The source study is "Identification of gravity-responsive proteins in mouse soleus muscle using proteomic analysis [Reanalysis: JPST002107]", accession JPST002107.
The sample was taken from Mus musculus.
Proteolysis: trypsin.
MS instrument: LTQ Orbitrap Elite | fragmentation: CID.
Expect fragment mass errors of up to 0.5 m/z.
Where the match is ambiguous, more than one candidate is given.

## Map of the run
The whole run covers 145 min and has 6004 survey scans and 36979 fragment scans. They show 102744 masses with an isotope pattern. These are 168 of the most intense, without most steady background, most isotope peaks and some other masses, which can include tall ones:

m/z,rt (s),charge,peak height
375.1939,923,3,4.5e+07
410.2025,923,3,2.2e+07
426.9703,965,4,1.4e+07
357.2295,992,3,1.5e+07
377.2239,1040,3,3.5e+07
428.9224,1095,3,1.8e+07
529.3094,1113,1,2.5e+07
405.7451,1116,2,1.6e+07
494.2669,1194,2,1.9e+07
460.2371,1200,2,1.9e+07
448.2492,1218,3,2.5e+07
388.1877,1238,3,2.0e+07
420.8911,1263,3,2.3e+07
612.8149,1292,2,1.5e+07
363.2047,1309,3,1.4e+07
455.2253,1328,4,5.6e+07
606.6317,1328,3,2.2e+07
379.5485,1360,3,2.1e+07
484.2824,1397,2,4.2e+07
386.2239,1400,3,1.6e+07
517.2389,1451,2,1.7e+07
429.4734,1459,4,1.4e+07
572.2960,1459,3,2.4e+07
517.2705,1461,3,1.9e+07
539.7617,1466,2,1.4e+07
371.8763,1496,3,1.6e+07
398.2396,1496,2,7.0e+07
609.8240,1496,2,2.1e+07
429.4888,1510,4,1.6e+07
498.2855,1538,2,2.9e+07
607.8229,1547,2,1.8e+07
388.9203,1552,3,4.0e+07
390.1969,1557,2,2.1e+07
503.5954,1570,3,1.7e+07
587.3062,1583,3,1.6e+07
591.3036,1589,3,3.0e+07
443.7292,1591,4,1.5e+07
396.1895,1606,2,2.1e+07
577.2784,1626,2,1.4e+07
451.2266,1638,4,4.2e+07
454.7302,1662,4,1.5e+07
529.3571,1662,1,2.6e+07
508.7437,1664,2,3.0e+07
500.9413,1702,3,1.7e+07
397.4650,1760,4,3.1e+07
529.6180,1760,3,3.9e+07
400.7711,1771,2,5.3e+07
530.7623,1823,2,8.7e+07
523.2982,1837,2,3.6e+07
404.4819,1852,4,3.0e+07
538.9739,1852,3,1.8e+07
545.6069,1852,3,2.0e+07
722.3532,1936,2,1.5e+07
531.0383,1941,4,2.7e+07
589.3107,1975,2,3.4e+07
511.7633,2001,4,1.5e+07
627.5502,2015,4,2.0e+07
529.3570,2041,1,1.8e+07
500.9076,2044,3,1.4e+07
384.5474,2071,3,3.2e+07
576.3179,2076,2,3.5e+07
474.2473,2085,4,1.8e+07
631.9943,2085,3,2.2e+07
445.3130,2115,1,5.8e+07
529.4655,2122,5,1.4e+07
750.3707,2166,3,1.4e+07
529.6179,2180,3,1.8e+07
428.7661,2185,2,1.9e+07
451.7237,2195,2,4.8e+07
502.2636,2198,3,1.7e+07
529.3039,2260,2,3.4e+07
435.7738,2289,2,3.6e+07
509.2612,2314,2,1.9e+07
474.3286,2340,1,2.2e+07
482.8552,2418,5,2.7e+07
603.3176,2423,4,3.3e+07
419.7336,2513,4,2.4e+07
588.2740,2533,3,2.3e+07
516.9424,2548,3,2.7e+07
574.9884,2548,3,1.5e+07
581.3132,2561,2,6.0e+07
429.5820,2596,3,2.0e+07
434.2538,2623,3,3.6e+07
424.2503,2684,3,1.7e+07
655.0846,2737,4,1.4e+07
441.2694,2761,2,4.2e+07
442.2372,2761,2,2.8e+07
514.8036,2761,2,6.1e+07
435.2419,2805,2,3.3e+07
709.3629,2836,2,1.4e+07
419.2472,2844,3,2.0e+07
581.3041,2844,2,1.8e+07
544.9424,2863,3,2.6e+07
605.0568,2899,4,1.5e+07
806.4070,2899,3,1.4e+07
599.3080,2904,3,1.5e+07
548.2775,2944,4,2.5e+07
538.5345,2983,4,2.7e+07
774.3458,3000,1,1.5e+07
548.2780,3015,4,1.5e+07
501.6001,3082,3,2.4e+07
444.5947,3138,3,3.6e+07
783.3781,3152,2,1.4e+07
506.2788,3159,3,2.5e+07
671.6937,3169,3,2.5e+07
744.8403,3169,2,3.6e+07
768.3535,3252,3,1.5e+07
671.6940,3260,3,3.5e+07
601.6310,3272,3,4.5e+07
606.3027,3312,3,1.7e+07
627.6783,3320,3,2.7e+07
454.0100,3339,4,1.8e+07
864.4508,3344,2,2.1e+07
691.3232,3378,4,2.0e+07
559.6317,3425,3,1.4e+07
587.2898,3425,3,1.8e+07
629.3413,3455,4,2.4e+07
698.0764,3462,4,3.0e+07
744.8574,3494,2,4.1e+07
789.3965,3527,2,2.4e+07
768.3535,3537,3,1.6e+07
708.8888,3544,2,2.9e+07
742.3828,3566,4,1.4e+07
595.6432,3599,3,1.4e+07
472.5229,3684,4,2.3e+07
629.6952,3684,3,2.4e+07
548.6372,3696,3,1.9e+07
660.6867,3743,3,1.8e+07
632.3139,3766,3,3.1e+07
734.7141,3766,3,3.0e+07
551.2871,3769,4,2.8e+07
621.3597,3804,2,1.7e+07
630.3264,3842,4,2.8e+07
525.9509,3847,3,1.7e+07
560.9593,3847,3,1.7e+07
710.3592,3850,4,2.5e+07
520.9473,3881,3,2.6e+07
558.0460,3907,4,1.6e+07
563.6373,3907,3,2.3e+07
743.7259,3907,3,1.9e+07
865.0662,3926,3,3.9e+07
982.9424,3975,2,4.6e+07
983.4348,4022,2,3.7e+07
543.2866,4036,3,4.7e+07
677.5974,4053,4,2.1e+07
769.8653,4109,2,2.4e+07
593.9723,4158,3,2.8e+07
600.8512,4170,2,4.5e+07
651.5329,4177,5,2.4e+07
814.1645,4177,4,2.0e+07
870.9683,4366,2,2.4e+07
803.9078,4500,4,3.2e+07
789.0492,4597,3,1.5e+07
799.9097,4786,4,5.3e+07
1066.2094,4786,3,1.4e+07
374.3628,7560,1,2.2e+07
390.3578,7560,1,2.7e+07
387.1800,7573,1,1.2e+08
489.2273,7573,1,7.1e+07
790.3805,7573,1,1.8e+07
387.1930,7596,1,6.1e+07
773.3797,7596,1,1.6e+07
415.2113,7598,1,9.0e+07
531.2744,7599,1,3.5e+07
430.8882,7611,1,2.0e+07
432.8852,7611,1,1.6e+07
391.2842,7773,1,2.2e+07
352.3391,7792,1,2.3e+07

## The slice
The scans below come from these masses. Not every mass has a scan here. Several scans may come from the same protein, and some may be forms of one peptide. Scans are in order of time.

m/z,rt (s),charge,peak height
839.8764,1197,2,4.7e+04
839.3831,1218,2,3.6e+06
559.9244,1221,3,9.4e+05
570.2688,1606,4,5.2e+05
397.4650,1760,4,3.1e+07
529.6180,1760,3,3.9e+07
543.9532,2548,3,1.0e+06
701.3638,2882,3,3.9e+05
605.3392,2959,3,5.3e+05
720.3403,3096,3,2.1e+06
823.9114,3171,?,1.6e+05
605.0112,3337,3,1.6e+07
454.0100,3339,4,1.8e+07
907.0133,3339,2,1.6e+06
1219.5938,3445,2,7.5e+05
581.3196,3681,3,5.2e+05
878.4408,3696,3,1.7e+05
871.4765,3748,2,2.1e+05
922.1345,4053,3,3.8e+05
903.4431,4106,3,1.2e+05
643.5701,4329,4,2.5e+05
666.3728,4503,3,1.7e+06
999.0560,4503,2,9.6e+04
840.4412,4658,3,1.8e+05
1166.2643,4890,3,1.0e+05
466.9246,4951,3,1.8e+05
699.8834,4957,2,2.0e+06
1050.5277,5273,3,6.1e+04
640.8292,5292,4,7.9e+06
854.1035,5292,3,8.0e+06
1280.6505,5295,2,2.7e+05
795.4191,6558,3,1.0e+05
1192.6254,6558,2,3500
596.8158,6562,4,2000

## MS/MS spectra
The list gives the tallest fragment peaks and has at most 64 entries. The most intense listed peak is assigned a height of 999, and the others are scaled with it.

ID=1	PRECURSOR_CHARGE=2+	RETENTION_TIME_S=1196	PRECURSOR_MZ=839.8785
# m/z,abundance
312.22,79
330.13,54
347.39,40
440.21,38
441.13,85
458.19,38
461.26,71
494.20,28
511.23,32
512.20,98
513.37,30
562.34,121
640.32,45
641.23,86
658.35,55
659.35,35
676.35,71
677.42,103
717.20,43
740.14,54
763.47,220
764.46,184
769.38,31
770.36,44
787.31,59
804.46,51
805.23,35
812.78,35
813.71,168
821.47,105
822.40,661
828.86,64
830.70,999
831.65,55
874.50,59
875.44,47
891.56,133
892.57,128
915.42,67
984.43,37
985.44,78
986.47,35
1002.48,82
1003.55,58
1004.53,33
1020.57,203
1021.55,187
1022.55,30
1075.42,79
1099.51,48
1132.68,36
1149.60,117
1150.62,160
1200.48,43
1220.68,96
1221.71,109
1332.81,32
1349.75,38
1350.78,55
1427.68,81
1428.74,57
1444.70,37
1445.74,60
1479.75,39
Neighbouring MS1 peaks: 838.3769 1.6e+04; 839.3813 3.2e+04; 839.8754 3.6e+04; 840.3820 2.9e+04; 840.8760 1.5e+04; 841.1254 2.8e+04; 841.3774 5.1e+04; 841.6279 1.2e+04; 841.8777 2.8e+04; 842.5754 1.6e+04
Explained peaks: b3-NH3 (312.22) | y3 (347.39) | b4-H2O (440.21) | b4-NH3 (441.13) | b4 (458.19) | y4 (461.26) | b5-NH3 (512.20) | b5-NH3+i (513.37) | y5 (562.34) | b6-H2O (640.32) | b6-NH3 (641.23) | b6 (658.35) | y6 (677.42) | y7 (764.46) | b7-H2O (769.38) | b7-NH3 (770.36) | b7 (787.31) | precursor-H2O^2 (830.70) | y8-H2O (874.50) | b8 (915.42) | b9-H2O (984.43) | b9-NH3 (985.44) | b9-NH3+i (986.47) | b9 (1002.48) | y9 (1021.55) | y9+i (1022.55) | b10-H2O (1099.51) | y10-H2O (1132.68) | y10 (1150.62) | b11-H2O (1200.48) | y11 (1221.71) | y12 (1350.78) | b13-H2O (1427.68) | b13 (1445.74) | y13 (1479.75)
Peptide: QAEEAEEQSN(deam)TNLSK, probability 0.95
Source protein: Myosin-2 (Myh2, G3UW82)

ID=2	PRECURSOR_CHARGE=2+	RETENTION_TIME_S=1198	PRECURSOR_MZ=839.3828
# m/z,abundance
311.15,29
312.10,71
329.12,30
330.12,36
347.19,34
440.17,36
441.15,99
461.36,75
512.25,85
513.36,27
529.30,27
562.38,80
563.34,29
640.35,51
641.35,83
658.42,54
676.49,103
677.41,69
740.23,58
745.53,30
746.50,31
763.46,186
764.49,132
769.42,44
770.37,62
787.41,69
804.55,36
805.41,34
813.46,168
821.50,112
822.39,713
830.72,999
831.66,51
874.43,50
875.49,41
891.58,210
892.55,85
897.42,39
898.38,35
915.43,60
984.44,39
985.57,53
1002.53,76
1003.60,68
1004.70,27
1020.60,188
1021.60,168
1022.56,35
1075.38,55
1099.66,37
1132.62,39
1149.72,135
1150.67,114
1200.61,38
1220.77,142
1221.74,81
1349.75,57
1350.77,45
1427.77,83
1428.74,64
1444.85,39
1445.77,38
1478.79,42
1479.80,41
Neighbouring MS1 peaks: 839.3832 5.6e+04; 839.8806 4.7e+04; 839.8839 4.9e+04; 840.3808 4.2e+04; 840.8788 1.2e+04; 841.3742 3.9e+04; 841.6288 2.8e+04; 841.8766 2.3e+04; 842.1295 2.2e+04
Compared with scan 1, this peptide measures about 0.99 Da lighter. The peaks in common include scan 1's b7, b8, b9, y3, y4 and y5.
Explained peaks: b3-H2O (311.15) | b3 (329.12) | y3 (347.19) | b4-NH3 (441.15) | y4 (461.36) | b5-NH3 (512.25) | b5-NH3+i (513.36) | b5 (529.30) | y5 (562.38) | y5+i (563.34) | b6-H2O (640.35) | b6-NH3 (641.35) | y6 (676.49) | y7-H2O (745.53) | y7-NH3 (746.50) | y7 (763.46) | b7-H2O (769.42) | b7-NH3 (770.37) | b7 (787.41) | precursor-H2O^2 (830.72) | y8-NH3 (874.43) | y8 (891.58) | y8+i (892.55) | b8-H2O (897.42) | b8 (915.43) | b9-H2O (984.44) | b9-NH3 (985.57) | b9 (1002.53) | y9 (1020.60) | b10-NH3 (1099.66) | y10-NH3 (1132.62) | y10 (1149.72) | y10+i (1150.67) | b11-NH3 (1200.61) | y11 (1220.77) | y11+i (1221.74) | y12 (1349.75) | y12+i (1350.77) | b13-NH3 (1427.77) | b13-NH3+i (1428.74) | b13 (1444.85) | b13+i (1445.77) | y13 (1478.79) | y13+i (1479.80)
Peptide: QAEEAEEQSNTNLSK, probability 0.99
Source protein: Myosin-2 (Myh2, G3UW82)

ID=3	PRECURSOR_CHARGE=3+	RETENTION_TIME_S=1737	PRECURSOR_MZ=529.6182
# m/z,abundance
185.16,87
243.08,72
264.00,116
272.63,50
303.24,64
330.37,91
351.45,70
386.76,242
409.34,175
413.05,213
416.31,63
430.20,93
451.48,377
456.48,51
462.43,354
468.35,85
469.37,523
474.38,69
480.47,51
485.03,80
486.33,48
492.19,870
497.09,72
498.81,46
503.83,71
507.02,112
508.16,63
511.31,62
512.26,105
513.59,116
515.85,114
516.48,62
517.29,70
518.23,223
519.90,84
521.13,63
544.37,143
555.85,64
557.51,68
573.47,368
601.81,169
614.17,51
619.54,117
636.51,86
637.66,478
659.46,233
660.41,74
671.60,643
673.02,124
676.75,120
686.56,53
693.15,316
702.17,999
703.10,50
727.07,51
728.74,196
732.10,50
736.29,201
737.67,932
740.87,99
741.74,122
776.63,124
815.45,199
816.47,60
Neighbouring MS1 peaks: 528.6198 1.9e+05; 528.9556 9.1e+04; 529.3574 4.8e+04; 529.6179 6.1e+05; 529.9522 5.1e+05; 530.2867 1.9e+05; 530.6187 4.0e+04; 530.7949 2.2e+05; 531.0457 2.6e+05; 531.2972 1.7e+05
Explained peaks: b2 (185.16) | y2 (303.24) | y5^2 (330.37) | y6^2 (386.76) | y3 (416.31) | y7^2 (451.48) | y12^3 (492.19) | y8-H2O^2 (507.02) | y8^2 (515.85) | y4 (544.37) | b5 (557.51) | y9^2 (573.47) | y10^2 (637.66) | y5 (659.46) | y5+i (660.41) | b6 (686.56) | y11^2 (702.17) | y12^2 (737.67) | b7 (815.45) | b7+i (816.47)
Peptide: IAEKDEEIDQLKR, probability 0.99
Source protein: Myosin-2 (Myh2, G3UW82) (or a close relative)

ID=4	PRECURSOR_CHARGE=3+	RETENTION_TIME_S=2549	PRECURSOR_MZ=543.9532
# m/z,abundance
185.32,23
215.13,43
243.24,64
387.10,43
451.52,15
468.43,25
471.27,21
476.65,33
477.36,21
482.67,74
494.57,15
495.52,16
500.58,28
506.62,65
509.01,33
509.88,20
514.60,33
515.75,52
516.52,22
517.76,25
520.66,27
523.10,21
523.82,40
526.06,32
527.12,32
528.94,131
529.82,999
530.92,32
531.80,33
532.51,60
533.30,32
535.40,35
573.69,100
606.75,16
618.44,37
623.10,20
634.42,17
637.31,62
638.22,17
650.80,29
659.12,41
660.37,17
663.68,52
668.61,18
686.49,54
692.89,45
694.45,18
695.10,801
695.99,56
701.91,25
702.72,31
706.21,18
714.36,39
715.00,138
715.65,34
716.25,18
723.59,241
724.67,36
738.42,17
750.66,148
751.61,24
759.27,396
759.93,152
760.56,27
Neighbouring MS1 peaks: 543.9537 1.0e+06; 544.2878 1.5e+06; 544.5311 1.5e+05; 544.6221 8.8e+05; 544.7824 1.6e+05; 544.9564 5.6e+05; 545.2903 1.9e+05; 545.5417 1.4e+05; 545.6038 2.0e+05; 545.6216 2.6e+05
Against scan 3, this peptide measures about 43.01 Da heavier. Shared peaks include that scan's y9^2. Shifted by that mass, divided by the ion's charge: that scan's y11^2 to 723.59, y12^2 to 759.27.
Explained peaks: y9^2 (573.69) | y11^2 (723.59) | y12^2 (759.27)
Peptide: IAEK(carb)DEEIDQLKR, probability 0.60 / (carb)-IAEKDEEIDQLKR, probability 0.20
Localization is not certain.
Source protein: Myosin-2 (Myh2, G3UW82) (or a close relative), if the peptide is right

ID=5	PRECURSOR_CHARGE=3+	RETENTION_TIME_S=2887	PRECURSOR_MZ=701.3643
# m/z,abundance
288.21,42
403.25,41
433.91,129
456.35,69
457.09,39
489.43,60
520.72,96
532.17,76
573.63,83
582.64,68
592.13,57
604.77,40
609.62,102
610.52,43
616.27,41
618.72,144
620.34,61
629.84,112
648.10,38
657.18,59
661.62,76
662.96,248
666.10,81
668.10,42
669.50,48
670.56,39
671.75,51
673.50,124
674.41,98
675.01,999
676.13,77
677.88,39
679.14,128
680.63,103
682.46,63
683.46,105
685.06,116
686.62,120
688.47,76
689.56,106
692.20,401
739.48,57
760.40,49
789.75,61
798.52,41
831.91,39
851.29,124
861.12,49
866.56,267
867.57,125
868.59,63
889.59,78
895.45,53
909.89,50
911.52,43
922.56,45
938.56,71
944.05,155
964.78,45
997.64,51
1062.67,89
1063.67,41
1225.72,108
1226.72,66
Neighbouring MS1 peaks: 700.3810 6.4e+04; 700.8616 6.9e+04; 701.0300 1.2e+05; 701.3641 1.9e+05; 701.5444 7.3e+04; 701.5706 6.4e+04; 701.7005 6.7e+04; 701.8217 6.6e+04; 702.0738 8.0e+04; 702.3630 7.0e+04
Explained peaks: no ion series assigned
Peptide: unknown

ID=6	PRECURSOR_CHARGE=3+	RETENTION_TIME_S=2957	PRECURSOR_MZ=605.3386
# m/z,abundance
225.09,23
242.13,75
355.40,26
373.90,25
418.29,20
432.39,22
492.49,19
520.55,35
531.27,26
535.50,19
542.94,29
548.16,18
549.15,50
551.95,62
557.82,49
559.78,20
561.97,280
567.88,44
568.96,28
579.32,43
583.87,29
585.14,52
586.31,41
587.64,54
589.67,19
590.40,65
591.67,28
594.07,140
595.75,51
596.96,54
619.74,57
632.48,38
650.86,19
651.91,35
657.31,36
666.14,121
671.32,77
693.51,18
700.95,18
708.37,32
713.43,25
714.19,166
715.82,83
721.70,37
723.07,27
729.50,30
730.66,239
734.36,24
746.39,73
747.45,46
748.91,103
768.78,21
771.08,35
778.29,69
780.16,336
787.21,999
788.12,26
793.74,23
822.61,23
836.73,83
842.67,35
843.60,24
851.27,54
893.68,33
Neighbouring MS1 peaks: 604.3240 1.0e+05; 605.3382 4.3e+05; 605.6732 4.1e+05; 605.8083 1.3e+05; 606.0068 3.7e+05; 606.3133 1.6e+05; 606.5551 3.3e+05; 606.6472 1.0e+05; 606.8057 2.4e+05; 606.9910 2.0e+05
Explained peaks: b2 (242.13) | y4 (531.27) | y9^2 (551.95) | y14-H2O^3 or y14-NH3^3 (561.97) | y11^2 (666.14) | y12^2 (730.66) | y13^2 (787.21)
Peptide: IQLELN(deam)QVKSEIDRK, probability 0.75 / IQLELNQ(deam)VKSEIDRK, probability 0.20
Localization is not certain.
Source protein: Myosin-2 (Myh2, G3UW82) (or a close relative)

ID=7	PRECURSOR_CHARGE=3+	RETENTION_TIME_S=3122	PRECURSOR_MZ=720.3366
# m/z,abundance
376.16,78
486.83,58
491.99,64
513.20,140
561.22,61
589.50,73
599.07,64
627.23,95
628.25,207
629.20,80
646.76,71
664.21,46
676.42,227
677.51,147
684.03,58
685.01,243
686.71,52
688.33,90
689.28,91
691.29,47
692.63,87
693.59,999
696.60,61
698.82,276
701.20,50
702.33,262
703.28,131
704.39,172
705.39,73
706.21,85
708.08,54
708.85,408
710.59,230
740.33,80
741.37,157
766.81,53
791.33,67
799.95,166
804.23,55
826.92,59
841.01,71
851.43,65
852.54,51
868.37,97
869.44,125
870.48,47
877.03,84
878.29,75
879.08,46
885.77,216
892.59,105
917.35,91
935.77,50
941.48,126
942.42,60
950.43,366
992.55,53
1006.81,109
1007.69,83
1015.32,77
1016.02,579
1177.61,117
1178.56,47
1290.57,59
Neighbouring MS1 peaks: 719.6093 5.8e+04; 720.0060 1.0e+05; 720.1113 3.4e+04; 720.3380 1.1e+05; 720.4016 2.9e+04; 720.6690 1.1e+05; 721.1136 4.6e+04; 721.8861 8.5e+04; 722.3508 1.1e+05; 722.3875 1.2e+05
Explained peaks: y3 (376.16) | y4 (513.20) | b5 (561.22) | y5 (628.25) | y5+i (629.20) | y6 (741.37) | y13^2 (799.95) | y7-H2O (851.43) | y7 (869.44) | y7+i (870.48) | y15-H2O^2 (877.03) | y15^2 (885.77) | b15^2 (892.59) | b8 (917.35) | y16-H2O^2 (941.48) | y16^2 (950.43) | y17^2 (1016.02) | b10 (1177.61) | b10+i (1178.56) | b11 (1290.57)
Peptide: KMEGDLNEMEIQLN(deam)HSNR, probability 0.85 / KMEGDLNEMEIQ(deam)LNHSNR, probability 0.15
Localization is not certain.
Source protein: Myosin-2 (Myh2, G3UW82) (or a close relative)

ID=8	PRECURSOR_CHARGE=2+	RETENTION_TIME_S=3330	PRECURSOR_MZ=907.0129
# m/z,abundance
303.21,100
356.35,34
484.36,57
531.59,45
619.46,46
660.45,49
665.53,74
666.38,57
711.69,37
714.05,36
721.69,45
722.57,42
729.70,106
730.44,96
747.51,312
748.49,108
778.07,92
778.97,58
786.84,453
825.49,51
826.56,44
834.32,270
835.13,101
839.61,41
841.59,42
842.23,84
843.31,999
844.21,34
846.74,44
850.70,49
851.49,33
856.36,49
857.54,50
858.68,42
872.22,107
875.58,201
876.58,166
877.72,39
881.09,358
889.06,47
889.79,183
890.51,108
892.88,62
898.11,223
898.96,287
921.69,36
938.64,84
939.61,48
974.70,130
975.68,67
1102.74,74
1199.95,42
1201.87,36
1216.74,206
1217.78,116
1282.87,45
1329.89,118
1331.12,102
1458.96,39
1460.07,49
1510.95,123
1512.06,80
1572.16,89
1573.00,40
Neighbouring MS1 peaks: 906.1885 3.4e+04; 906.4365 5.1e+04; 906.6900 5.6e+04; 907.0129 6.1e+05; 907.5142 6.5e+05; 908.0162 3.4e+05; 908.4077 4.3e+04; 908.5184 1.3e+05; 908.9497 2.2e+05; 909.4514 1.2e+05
Explained peaks: y2 (303.21) | b4 (484.36) | y4 (531.59) | y5 (660.45) | y11^2 (665.53) | y6-NH3 (730.44) | y6 (747.51) | y6+i (748.49) | y13^2 (786.84) | b14^2 (834.32) | b7 (839.61) | y14-H2O^2 (841.59) | y14^2 (850.70) | y7-H2O (857.54) | y7 (875.58) | precursor-H2O^2 (898.11) | b8-NH3 (921.69) | b8 (938.64) | b8+i (939.61) | y8 (974.70) | y8+i (975.68) | y9 (1102.74) | y10 (1216.74) | y10+i (1217.78) | b11 (1282.87) | y11 (1329.89) | y12 (1458.96) | b13 (1510.95) | b13+i (1512.06) | y13 (1572.16) | y13+i (1573.00)
Peptide: IQLELNQVKSEIDRK, probability 0.99
Source protein: Myosin-2 (Myh2, G3UW82) (or a close relative)

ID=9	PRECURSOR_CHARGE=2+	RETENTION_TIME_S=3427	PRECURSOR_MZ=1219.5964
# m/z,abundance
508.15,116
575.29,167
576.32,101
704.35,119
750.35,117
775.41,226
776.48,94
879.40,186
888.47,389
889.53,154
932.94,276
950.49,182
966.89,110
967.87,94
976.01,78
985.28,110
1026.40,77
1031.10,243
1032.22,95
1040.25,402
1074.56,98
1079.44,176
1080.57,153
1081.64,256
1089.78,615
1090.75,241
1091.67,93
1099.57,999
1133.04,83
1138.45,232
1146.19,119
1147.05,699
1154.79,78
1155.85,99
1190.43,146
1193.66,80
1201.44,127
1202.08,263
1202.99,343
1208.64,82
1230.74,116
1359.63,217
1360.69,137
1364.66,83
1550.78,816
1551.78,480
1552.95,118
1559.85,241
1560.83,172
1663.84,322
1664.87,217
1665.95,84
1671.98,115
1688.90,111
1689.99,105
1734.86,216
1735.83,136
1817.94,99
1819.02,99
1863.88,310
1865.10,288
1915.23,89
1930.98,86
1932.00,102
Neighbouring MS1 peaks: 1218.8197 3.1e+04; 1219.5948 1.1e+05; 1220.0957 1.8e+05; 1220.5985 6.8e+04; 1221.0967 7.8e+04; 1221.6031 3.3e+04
Explained peaks: b4 (508.15) | y5 (575.29) | y6 (704.35) | b6 (750.35) | y7 (775.41) | y7+i (776.48) | b7 (879.40) | y8 (888.47) | y8+i (889.53) | b8 (950.49) | b17^2 (976.01) | b18^2 (1040.25) | y10 (1074.56) | b9 (1079.44) | b19^2 (1089.78) | y20-NH3^2 (1154.79) | b10 (1208.64) | y11 (1230.74) | y12 (1359.63) | y12+i (1360.69) | b11 (1364.66) | b13 (1550.78) | b13+i (1551.78) | y14 (1559.85) | y14+i (1560.83) | b14 (1663.84) | b14+i (1664.87) | y15 (1688.90) | y15+i (1689.99) | b15 (1734.86) | b15+i (1735.83) | y16 (1817.94) | y16+i (1819.02) | b16 (1863.88) | y17 (1930.98) | y17+i (1932.00)
Peptide: IQHELEEAEERADIAESQVNK, probability 0.50 / LQHELEEAEERADIAESQVNK, probability 0.50
The sequence fits with Ile and with Leu.
Source protein: Myosin-2 (Myh2, G3UW82) (or a close relative)

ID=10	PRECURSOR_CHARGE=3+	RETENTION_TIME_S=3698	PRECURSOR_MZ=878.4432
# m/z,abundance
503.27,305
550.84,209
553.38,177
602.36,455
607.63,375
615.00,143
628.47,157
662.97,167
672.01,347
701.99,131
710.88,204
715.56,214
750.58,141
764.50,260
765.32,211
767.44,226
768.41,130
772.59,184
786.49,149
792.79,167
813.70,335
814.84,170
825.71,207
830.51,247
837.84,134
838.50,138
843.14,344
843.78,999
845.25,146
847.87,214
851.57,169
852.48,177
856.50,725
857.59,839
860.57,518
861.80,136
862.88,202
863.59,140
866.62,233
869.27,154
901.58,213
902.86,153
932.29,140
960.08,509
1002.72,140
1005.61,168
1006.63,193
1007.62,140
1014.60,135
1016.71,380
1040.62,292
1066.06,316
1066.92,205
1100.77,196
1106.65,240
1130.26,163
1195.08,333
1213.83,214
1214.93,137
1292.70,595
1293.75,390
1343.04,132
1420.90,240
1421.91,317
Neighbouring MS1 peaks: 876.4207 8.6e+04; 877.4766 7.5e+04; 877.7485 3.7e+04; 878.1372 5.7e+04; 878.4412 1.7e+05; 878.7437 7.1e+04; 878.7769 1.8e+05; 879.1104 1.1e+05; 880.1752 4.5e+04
Explained peaks: y4 (503.27) | b9^2 (550.84) | y5 (602.36) | b10^2 (607.63) | y12^2 (710.88) | y6 (715.56) | b13^2 (764.50) | y13^2 (767.44) | b6 (772.59) | y7 (830.51) | b15^2 (902.86) | b16^2 (960.08) | b17^2 (1016.71) | b18^2 (1066.06) | b9 (1100.77) | y9 (1106.65) | b19^2 (1130.26) | b10 (1213.83) | b10+i (1214.93) | y11 (1292.70) | y11+i (1293.75)
Peptide: (cam)-KKLETDISQIQGEM(ox)EDIVQEAR, probability 0.25 / KK(cam)LETDISQIQGEM(ox)EDIVQEAR, probability 0.20 / K(cam)KLETDISQIQGEM(ox)EDIVQEAR, probability 0.15 / KKLE(cam)TDISQIQGEM(ox)EDIVQEAR, probability 0.05
Localization is not certain.
Source protein: Myosin-2 (Myh2, G3UW82) (or a close relative), if the peptide is right

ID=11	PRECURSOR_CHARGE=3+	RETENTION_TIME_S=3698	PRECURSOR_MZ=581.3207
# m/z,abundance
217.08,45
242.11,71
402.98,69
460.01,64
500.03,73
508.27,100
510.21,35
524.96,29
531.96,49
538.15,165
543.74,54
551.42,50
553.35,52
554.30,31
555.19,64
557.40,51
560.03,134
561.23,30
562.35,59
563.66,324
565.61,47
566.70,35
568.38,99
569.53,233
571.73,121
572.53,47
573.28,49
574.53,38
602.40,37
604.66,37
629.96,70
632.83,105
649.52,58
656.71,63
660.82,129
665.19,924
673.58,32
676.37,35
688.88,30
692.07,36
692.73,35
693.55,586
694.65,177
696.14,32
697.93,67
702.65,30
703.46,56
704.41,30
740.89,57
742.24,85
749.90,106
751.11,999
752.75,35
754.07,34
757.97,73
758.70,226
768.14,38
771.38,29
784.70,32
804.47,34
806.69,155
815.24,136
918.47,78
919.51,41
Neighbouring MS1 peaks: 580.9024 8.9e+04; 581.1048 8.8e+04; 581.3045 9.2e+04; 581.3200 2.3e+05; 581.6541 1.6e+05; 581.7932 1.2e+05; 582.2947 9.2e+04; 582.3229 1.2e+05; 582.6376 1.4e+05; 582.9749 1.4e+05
Explained peaks: b2 (242.11) | b9^2 (562.35) | y9^2 (573.28) | y10^2 (629.96) | y12-H2O^2 or y12-NH3^2 (742.24) | y12^2 (751.11) | y6 (804.47) | y13^2 (815.24)
Peptide: IQLELNQVK(cam)SEIDR, probability 0.45 / IQLELNQVKSEID(cam)R, probability 0.20 / IQLELNQVKSE(cam)IDR, probability 0.05
Localization is not certain.
Source protein: Myosin-2 (Myh2, G3UW82) (or a close relative), if the peptide is right

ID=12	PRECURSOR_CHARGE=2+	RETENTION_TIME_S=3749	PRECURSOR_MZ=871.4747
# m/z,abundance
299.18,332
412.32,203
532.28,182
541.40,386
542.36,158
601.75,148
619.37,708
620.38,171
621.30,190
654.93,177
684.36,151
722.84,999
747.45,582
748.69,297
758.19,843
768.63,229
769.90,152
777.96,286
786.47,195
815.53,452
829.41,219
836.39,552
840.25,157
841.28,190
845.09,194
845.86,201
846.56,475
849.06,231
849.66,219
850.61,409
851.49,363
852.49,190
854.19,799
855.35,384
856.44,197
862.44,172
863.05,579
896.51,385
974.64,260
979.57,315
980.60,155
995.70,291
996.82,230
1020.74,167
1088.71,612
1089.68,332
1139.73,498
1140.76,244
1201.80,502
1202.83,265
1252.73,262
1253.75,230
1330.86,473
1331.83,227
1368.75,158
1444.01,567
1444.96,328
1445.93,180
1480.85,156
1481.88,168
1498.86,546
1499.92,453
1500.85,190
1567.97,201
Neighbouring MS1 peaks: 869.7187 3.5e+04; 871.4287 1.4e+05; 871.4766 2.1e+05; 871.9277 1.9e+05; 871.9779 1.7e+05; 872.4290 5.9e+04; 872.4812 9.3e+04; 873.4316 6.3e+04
Explained peaks: b2 (299.18) | b3 (412.32) | y4 (532.28) | b4 (541.40) | b4+i (542.36) | y10^2 (601.75) | y5 (619.37) | y5+i (620.38) | y12^2 (722.84) | y6 (747.45) | b6 (768.63) | y13^2 (786.47) | y7 (846.56) | precursor-H2O^2 (862.44) | b7 (896.51) | y8 (974.64) | b8 (995.70) | b8+i (996.82) | y9 (1088.71) | y9+i (1089.68) | y10 (1201.80) | y10+i (1202.83) | y11 (1330.86) | y11+i (1331.83) | y12 (1444.01) | y12+i (1444.96) | b13 (1567.97)
Peptide: (cam)-IQLELNQVKSEIDR, probability 0.85
Source protein: Myosin-2 (Myh2, G3UW82) (or a close relative)

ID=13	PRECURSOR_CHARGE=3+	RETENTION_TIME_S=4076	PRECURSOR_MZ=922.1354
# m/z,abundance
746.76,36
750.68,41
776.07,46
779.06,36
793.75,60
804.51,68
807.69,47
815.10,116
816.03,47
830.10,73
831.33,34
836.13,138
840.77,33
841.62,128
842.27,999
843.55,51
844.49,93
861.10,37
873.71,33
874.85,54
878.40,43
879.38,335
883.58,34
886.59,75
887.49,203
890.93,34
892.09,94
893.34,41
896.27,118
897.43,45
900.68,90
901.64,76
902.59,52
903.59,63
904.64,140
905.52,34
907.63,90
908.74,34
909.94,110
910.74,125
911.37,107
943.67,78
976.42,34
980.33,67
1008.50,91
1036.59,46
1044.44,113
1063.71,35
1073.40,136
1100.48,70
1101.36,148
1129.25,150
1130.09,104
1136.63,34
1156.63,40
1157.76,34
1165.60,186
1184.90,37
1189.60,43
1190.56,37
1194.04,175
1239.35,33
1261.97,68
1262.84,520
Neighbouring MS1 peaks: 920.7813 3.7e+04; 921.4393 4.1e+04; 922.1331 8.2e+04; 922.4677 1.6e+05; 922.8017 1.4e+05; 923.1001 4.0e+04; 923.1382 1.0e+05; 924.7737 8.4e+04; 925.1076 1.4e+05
Explained peaks: no ion series assigned
Peptide: no peptide assigned

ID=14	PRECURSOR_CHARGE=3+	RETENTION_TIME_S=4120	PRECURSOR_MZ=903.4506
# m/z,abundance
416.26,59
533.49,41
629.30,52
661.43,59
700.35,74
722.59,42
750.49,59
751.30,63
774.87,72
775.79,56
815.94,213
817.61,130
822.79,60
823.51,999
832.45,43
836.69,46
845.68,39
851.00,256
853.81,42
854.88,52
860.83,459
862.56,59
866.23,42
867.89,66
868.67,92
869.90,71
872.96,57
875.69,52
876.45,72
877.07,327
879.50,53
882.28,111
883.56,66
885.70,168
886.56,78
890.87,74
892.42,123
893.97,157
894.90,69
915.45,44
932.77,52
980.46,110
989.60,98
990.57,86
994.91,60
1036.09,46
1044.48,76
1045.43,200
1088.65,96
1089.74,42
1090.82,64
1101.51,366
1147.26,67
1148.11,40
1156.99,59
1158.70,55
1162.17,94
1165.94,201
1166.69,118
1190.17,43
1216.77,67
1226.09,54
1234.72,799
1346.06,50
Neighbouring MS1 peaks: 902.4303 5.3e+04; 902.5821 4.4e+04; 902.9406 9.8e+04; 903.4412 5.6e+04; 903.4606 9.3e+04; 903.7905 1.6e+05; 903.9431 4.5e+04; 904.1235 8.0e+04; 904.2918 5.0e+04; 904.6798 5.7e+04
Explained peaks: y3 (416.26) | b6 (750.49) | b14-H2O^2 or y21^3 (823.51) | b14^2 (832.45) | b15^2 (867.89) | b7 (879.50) | y16^2 (915.45) | y17^2 (980.46) | y18^2 (1044.48) | y9 (1045.43) | y19^2 (1101.51) | b20^2 (1147.26) | y10 (1158.70) | y20^2 (1165.94)
Peptide: IQHELEEAEERADIAESQVN(deam)KLR, probability 0.30 / IQHELEEAEERADIAESQ(deam)VNKLR, probability 0.25 / LQHELEEAEERADIAESQ(deam)VNKLR, probability 0.25
Source protein: Myosin-2 (Myh2, G3UW82) (or a close relative)

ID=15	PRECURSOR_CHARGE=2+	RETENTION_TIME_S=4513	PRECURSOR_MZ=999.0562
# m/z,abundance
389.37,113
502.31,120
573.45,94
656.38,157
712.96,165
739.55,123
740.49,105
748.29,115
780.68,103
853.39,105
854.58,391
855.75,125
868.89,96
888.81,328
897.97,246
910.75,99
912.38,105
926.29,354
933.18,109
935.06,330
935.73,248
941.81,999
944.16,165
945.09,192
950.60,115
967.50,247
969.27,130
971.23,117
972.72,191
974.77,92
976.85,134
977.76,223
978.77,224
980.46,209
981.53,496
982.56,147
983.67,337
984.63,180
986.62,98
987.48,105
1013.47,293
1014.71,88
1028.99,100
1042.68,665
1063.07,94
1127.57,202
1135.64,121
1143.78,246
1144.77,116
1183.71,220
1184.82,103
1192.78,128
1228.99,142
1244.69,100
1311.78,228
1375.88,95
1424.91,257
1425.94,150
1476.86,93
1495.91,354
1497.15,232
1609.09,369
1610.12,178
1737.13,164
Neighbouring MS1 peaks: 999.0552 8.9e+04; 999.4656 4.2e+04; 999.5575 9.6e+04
Explained peaks: y4 (389.37) | y5 (502.31) | y6 (573.45) | b12^2 (712.96) | b6 (739.55) | b7 (854.58) | b7+i (855.75) | b17^2 (926.29) | y17^2 (941.81) | b8 (983.67) | b8+i (984.63) | y10 (1014.71) | y11 (1143.78) | y11+i (1144.77) | b10 (1183.71) | b10+i (1184.82) | b11 (1311.78) | b12 (1424.91) | b12+i (1425.94) | b13 (1495.91) | b14 (1609.09) | b14+i (1610.12) | b15 (1737.13)
Peptide: DLQLRLDEAEQLALKGGK, probability 0.99
Source protein: Myosin-2 (Myh2, G3UW82)

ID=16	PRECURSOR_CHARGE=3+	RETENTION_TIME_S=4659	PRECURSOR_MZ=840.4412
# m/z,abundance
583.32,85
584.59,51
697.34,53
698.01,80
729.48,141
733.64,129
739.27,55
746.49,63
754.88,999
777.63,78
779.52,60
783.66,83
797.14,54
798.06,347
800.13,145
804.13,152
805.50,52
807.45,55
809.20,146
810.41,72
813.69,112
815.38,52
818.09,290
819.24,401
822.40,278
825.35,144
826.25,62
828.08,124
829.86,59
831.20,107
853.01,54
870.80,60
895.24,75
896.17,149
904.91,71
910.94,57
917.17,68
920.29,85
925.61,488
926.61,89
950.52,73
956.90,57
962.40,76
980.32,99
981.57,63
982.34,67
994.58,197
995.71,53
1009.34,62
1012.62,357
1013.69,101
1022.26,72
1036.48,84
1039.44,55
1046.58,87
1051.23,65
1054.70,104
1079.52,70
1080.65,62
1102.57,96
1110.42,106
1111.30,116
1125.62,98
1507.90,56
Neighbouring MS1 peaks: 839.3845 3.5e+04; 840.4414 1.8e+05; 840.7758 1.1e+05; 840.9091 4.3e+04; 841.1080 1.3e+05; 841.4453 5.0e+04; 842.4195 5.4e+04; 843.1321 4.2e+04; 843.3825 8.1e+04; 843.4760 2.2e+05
Explained peaks: b13^2 (698.01) | y7 (729.48) | b14^2 (733.64) | y15^2 or y22^3 (754.88) | b15^2 (798.06) | y16^2 (804.13) | b7-NH3 (825.35) | b7-NH3+i (826.25) | b17^2 or y18-H2O^2 (896.17) | y9 (925.61) | y9+i (926.61) | b9 (1012.62) | b9+i (1013.69) | y10 (1054.70) | y11 (1125.62) | y15 (1507.90)
Peptide: EQKEPVMAVPGDLAEPVPSLDLGK, probability 0.90
Source protein: Myozenin-3 (Myoz3, Q8R4E4)

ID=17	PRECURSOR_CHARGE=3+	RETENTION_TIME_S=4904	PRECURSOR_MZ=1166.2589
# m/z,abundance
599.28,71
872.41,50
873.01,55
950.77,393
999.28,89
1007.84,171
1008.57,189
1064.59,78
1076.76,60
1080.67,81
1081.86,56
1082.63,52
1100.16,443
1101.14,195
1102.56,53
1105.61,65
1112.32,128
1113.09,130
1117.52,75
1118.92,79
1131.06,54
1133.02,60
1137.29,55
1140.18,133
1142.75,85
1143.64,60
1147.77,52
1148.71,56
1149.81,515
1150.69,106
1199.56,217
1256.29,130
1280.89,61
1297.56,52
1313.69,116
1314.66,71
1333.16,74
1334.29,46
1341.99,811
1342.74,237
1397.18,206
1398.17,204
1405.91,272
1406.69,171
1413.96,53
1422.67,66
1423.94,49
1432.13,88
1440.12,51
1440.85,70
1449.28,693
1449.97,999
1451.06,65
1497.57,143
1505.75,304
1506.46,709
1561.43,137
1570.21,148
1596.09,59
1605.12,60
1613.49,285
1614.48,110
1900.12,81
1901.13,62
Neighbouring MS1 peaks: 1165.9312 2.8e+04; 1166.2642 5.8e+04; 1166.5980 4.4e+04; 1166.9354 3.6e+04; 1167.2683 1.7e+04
Explained peaks: b6 (599.28) | y15^2 (873.01) | y17^2 (950.77) | y18^2 (1008.57) | y9 (1080.67) | y9+i (1081.86) | y20^2 (1100.16) | y32^3 (1142.75) | b23-H2O^2 or y21^2 (1149.81) | y22^2 (1199.56) | y23^2 (1256.29) | b13 (1297.56) | y24^2 (1313.69) | y25-H2O^2 (1333.16) | y25^2 (1341.99) | y26-H2O^2 (1397.18) | y12 (1413.96) | y27-H2O^2 (1440.85) | y27^2 (1449.97) | y28^2 (1506.46) | y29-H2O^2 (1561.43) | y29^2 (1570.21)
Peptide: AAQSQLSQGDLVVAIDGVN(deam)TDTMTHLEAQNKIK, probability 0.45 / AAQSQLSQGDLVVAIDGVNTDTMTHLEAQN(deam)KIK, probability 0.30 / AAQSQLSQGDLVVAIDGVNTDTMTHLEAQ(deam)NKIK, probability 0.10 / AAQSQLSQGDLVVAIDGVNTDTMTHLEAQNKIK via the M+1 peak, probability 0.05
Source protein: LIM domain-binding protein 3 (Ldb3, Q9JKS4)

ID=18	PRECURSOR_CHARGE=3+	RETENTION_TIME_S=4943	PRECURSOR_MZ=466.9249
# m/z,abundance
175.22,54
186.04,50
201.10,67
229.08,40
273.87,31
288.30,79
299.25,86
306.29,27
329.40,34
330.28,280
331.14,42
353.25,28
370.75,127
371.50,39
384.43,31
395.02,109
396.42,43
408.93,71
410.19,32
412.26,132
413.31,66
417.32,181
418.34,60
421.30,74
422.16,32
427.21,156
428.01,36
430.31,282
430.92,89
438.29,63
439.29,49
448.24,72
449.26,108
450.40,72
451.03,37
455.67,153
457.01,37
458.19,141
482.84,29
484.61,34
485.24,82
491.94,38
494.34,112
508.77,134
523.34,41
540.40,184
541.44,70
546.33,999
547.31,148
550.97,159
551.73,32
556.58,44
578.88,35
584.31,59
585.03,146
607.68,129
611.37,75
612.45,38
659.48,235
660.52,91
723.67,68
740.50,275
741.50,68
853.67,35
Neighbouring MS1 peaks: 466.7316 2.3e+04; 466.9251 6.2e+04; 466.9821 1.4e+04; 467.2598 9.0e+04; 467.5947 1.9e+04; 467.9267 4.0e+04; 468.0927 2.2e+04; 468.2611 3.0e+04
Explained peaks: y1 (175.22) | y2 (288.30) | b3 (299.25) | b6^2 (306.29) | y5^2 (330.28) | b7^2 (370.75) | y6^2 (395.02) | b4 (412.26) | y3 (417.32) | b8^2 (427.21) | y7^2 (430.31) | y8^2 (494.34) | b5-NH3 (523.34) | b5 (540.40) | b5+i (541.44) | y4 (546.33) | y4+i (547.31) | y9^2 (550.97) | y10^2 (607.68) | b6 (611.37) | b6+i (612.45) | y5 (659.48) | y5+i (660.52) | b7 (740.50) | b7+i (741.50) | b8 (853.67)
Peptide: ANLLQAEIEELR, probability 0.99
Source protein: Myosin-2 (Myh2, G3UW82) (or a close relative)

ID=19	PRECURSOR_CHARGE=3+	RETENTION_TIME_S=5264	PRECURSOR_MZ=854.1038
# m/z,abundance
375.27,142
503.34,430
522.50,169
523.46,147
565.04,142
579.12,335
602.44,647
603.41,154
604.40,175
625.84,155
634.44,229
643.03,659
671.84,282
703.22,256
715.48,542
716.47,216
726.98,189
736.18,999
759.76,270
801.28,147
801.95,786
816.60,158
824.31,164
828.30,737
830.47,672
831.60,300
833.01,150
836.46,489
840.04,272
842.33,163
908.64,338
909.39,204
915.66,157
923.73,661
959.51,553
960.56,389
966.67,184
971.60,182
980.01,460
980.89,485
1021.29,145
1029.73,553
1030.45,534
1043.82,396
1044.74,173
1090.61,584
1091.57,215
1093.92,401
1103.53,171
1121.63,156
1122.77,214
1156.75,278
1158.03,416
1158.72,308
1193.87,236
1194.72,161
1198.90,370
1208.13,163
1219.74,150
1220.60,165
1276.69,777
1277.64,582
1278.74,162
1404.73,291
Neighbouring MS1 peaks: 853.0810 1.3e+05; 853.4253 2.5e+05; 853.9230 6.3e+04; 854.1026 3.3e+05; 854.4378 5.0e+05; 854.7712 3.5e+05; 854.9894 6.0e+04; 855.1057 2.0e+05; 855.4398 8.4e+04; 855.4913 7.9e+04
Explained peaks: y3 (375.27) | y4 (503.34) | b9^2 (522.50) | b10^2 (579.12) | y5 (602.44) | y5+i (603.41) | b11^2 (643.03) | b12^2 (671.84) | y12^2 (703.22) | y6 or b6 (715.48) | b13-H2O^2 (726.98) | b13^2 (736.18) | y13^2 (759.76) | y7 (830.47) | y7+i (831.60) | b8 (915.66) | y16^2 or b16^2 (923.73) | y8 (959.51) | y8+i (960.56) | b17^2 (980.01) | y17^2 (980.89) | b18^2 (1029.73) | y9 (1090.61) | y9+i (1091.57) | b19^2 (1093.92) | b10 (1156.75) | b20^2 (1158.03) | b21^2 (1193.87) | y10 (1219.74) | y11 (1276.69) | y11+i (1277.64) | y12 (1404.73)
Peptide: KKLETDISQIQGEMEDIVQEAR, probability 0.99
Source protein: Myosin-2 (Myh2, G3UW82) (or a close relative)

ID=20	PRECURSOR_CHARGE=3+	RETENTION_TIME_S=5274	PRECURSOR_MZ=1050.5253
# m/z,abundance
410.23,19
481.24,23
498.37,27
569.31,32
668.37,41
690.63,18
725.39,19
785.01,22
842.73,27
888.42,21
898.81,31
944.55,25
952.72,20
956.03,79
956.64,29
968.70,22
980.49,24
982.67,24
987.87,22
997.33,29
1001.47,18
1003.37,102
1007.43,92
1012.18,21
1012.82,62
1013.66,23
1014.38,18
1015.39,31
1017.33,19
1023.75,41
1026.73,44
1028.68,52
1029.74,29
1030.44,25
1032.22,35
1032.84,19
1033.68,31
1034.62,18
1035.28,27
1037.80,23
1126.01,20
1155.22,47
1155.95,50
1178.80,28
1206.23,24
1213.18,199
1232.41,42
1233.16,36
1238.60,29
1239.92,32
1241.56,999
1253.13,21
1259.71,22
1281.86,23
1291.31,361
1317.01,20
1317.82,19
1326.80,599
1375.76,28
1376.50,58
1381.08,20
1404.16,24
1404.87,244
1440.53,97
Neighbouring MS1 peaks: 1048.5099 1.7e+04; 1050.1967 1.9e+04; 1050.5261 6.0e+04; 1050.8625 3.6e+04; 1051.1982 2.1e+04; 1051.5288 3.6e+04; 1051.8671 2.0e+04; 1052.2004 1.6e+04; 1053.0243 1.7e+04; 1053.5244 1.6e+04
Explained peaks: b6-NH3 (481.24) | b6 (498.37) | b7 (569.31) | b8 (668.37) | b9 (725.39) | y15^2 (785.01) | y18^2 (956.64) | y29^3 (1003.37) | y22^2 (1213.18) | b13 (1238.60) | y23^2 (1241.56) | y24^2 (1291.31) | y25^2 (1326.80) | y27^2 (1404.87) | y28^2 (1440.53)
Peptide: AAQAGVAVGDWVLN(deam)IDGENAGSLTHIEAQNK, probability 0.70 / AAQAGVAVGDWVLNIDGEN(deam)AGSLTHIEAQNK, probability 0.10 / AAQAGVAVGDWVLNIDGENAGSLTHIEAQN(deam)K, probability 0.05
Localization is not certain.
Source protein: Isoform 2 of PDZ and LIM domain protein 7 (Pdlim7, Q3TJD7-2) (or a close relative)

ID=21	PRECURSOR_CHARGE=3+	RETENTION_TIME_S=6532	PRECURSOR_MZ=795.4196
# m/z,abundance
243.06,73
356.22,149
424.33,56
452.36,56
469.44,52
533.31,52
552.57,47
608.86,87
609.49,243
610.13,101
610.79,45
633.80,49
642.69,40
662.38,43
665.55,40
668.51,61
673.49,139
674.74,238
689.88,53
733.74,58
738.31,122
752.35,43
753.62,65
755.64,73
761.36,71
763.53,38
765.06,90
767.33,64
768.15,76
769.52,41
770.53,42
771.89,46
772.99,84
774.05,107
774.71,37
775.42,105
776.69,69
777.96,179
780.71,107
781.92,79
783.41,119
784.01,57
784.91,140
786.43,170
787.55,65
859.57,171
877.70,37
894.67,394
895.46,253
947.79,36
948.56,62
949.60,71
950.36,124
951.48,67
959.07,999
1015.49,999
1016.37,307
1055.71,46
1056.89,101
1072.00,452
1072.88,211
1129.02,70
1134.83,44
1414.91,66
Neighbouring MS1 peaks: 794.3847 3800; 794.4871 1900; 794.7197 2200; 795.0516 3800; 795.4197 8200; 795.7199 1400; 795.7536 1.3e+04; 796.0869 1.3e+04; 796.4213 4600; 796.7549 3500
Explained peaks: b2 (243.06) | b3 (356.22) | b4 (469.44) | y4 (533.31) | y10^2 (608.86) | y5 (662.38) | b6 (668.51) | y11^2 (673.49) | y12^2 (738.31) | y6 (775.42) | y15^2 (894.67) | y16-H2O^2 (949.60) | y17^2 (1015.49) | y18^2 (1072.00)
Peptide: (cam)-ANLLQAEIEELRATLEQTER, probability 0.85
Source protein: Myosin-2 (Myh2, G3UW82) (or a close relative)

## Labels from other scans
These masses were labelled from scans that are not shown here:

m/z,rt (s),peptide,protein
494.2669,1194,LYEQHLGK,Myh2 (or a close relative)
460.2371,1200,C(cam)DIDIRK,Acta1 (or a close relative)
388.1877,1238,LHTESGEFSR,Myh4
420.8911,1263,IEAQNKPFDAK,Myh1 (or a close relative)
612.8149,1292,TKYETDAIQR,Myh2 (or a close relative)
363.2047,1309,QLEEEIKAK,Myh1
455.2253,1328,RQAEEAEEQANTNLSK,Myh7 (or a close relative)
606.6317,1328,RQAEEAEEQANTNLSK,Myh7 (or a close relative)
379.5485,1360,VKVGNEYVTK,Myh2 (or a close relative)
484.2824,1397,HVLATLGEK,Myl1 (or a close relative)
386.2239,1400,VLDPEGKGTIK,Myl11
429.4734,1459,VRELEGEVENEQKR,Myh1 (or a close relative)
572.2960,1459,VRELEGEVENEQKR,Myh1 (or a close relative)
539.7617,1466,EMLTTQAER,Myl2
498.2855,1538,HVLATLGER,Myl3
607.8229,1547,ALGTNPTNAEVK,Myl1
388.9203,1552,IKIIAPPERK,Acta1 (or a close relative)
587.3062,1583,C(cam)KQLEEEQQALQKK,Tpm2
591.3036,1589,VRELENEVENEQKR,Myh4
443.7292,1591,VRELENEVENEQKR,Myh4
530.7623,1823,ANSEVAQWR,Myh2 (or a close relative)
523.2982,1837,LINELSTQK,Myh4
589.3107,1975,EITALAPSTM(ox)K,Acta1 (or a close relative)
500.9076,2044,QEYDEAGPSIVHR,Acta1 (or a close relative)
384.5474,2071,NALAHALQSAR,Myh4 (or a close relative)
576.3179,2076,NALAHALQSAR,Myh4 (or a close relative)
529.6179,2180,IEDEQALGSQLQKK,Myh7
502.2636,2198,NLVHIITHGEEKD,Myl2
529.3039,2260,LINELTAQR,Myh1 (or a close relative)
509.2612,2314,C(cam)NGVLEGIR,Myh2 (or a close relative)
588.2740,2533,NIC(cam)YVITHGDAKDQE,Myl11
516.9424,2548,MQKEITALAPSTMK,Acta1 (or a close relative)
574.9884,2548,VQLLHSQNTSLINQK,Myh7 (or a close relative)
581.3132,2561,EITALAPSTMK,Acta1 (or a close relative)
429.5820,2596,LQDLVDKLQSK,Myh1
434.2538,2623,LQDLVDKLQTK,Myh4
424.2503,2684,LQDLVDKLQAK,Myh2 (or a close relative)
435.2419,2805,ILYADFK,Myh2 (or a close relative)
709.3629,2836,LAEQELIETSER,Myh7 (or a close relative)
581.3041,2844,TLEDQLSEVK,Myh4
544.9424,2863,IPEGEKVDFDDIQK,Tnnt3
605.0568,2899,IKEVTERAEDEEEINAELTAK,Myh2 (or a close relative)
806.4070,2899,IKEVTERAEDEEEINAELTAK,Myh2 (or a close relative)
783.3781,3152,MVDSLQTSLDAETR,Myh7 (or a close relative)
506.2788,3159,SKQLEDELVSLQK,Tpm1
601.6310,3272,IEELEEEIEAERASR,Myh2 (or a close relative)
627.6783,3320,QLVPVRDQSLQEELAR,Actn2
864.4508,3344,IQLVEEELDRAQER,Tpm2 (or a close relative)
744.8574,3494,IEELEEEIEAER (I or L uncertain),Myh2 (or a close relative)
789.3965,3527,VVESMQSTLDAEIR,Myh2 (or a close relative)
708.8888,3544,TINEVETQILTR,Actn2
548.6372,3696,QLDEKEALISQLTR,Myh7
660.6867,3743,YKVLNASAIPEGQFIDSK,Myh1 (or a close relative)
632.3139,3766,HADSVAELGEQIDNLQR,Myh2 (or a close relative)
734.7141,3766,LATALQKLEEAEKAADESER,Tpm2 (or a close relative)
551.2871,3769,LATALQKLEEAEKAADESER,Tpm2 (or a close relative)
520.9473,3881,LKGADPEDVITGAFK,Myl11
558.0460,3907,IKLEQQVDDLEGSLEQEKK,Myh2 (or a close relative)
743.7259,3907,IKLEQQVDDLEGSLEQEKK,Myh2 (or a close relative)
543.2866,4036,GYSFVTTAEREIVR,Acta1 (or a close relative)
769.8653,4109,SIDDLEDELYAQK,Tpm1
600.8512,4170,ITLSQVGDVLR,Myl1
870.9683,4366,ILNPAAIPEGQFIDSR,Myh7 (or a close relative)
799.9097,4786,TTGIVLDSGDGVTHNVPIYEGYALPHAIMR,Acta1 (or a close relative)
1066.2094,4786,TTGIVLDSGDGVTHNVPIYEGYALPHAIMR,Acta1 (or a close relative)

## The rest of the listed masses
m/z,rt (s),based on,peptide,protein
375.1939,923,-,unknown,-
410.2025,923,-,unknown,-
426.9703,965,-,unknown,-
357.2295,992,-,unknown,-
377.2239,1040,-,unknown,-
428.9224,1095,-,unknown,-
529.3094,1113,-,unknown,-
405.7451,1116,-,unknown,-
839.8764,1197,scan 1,QAEEAEEQSN(deam)TNLSK,Myh2
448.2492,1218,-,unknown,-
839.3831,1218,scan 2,QAEEAEEQSNTNLSK,Myh2
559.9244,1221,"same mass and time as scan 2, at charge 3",QAEEAEEQSNTNLSK,Myh2
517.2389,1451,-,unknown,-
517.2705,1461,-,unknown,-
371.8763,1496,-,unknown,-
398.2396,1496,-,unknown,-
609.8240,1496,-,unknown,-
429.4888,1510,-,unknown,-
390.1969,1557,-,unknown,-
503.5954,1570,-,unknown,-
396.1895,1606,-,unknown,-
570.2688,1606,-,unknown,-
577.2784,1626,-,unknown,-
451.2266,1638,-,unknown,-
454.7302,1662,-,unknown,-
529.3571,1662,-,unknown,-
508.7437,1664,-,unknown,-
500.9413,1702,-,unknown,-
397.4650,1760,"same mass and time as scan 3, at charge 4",IAEKDEEIDQLKR,Myh2 (or a close relative)
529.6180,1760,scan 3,IAEKDEEIDQLKR,Myh2 (or a close relative)
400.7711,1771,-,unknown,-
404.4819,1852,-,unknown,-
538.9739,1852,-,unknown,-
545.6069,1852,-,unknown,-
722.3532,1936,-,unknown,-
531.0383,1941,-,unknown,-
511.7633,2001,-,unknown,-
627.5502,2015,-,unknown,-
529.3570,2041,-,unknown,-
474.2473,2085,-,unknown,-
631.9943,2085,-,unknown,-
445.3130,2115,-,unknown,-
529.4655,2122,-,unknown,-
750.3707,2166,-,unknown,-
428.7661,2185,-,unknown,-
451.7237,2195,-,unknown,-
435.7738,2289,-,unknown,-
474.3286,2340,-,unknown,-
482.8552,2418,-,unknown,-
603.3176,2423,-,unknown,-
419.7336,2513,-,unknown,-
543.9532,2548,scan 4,IAEK(carb)DEEIDQLKR (uncertain),"Myh2 (or a close relative), if the peptide is right"
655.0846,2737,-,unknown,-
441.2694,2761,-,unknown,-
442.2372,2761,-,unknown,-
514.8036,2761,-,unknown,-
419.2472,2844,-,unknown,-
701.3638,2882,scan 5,unknown,-
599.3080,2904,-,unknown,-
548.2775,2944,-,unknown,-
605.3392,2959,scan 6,IQLELN(deam)QVKSEIDRK (site uncertain),Myh2 (or a close relative)
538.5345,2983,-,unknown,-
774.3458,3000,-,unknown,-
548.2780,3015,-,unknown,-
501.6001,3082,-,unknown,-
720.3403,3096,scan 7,KMEGDLNEMEIQLN(deam)HSNR (site uncertain),Myh2 (or a close relative)
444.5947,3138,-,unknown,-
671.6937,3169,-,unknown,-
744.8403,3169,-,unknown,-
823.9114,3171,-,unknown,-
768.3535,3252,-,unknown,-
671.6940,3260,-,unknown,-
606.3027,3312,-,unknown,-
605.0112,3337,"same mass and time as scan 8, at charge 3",IQLELNQVKSEIDRK,Myh2 (or a close relative)
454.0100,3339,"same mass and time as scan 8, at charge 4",IQLELNQVKSEIDRK,Myh2 (or a close relative)
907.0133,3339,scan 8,IQLELNQVKSEIDRK,Myh2 (or a close relative)
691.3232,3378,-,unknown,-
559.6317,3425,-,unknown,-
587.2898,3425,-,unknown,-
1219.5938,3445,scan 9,IQHELEEAEERADIAESQVNK (I or L uncertain),Myh2 (or a close relative)
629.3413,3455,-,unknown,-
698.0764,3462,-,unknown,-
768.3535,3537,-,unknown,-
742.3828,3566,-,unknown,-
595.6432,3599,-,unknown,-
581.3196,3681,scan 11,IQLELNQVK(cam)SEIDR (only a guess),"Myh2 (or a close relative), if the peptide is right"
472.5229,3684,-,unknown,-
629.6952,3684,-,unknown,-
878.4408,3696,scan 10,(cam)-KKLETDISQIQGEM(ox)EDIVQEAR (only a guess),"Myh2 (or a close relative), if the peptide is right"
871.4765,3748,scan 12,(cam)-IQLELNQVKSEIDR,Myh2 (or a close relative)
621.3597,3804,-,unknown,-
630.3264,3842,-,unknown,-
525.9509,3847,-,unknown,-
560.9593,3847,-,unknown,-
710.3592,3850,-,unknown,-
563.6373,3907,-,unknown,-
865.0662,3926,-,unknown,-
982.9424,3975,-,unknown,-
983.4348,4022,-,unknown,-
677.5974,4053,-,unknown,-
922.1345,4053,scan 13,unknown,-
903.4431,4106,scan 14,IQHELEEAEERADIAESQVN(deam)KLR (site uncertain),Myh2 (or a close relative)
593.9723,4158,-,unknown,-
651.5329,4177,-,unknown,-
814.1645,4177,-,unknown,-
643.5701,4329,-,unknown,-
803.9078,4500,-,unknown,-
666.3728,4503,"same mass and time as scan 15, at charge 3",DLQLRLDEAEQLALKGGK,Myh2
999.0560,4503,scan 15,DLQLRLDEAEQLALKGGK,Myh2
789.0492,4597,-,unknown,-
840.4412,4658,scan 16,EQKEPVMAVPGDLAEPVPSLDLGK,Myoz3
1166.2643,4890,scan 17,AAQSQLSQGDLVVAIDGVN(deam)TDTMTHLEAQNKIK (modification uncertain),Ldb3
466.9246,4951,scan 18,ANLLQAEIEELR,Myh2 (or a close relative)
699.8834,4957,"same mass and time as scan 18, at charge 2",ANLLQAEIEELR,Myh2 (or a close relative)
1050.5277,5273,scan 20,AAQAGVAVGDWVLN(deam)IDGENAGSLTHIEAQNK (site uncertain),Pdlim7 (or a close relative)
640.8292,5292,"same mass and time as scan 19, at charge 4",KKLETDISQIQGEMEDIVQEAR,Myh2 (or a close relative)
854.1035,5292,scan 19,KKLETDISQIQGEMEDIVQEAR,Myh2 (or a close relative)
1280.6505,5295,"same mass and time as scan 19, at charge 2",KKLETDISQIQGEMEDIVQEAR,Myh2 (or a close relative)
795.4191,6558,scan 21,(cam)-ANLLQAEIEELRATLEQTER,Myh2 (or a close relative)
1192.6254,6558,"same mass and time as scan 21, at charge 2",(cam)-ANLLQAEIEELRATLEQTER,Myh2 (or a close relative)
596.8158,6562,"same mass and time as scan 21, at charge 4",(cam)-ANLLQAEIEELRATLEQTER,Myh2 (or a close relative)
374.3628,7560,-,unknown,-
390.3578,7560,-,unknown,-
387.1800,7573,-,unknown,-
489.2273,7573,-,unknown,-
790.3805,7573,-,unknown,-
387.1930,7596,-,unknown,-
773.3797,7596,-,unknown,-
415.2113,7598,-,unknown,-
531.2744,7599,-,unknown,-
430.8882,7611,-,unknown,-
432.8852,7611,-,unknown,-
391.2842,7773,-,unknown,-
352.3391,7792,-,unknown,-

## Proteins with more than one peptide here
- Scans 1, 2, 3, 6, 7, 8, 9, 12, 14, 15, 18, 19 and 21: 11 peptides of Myosin-2 (Myh2, G3UW82). These scans cover residues 1568-1595, 1624-1641, 1685-1704, 1735-1756, 1799-1816, 1888-1902 and 1906-1928 of its 1942 residues. 9 of the peptides could also come from a close relative. Scans 4, 10 and 11 may belong here too.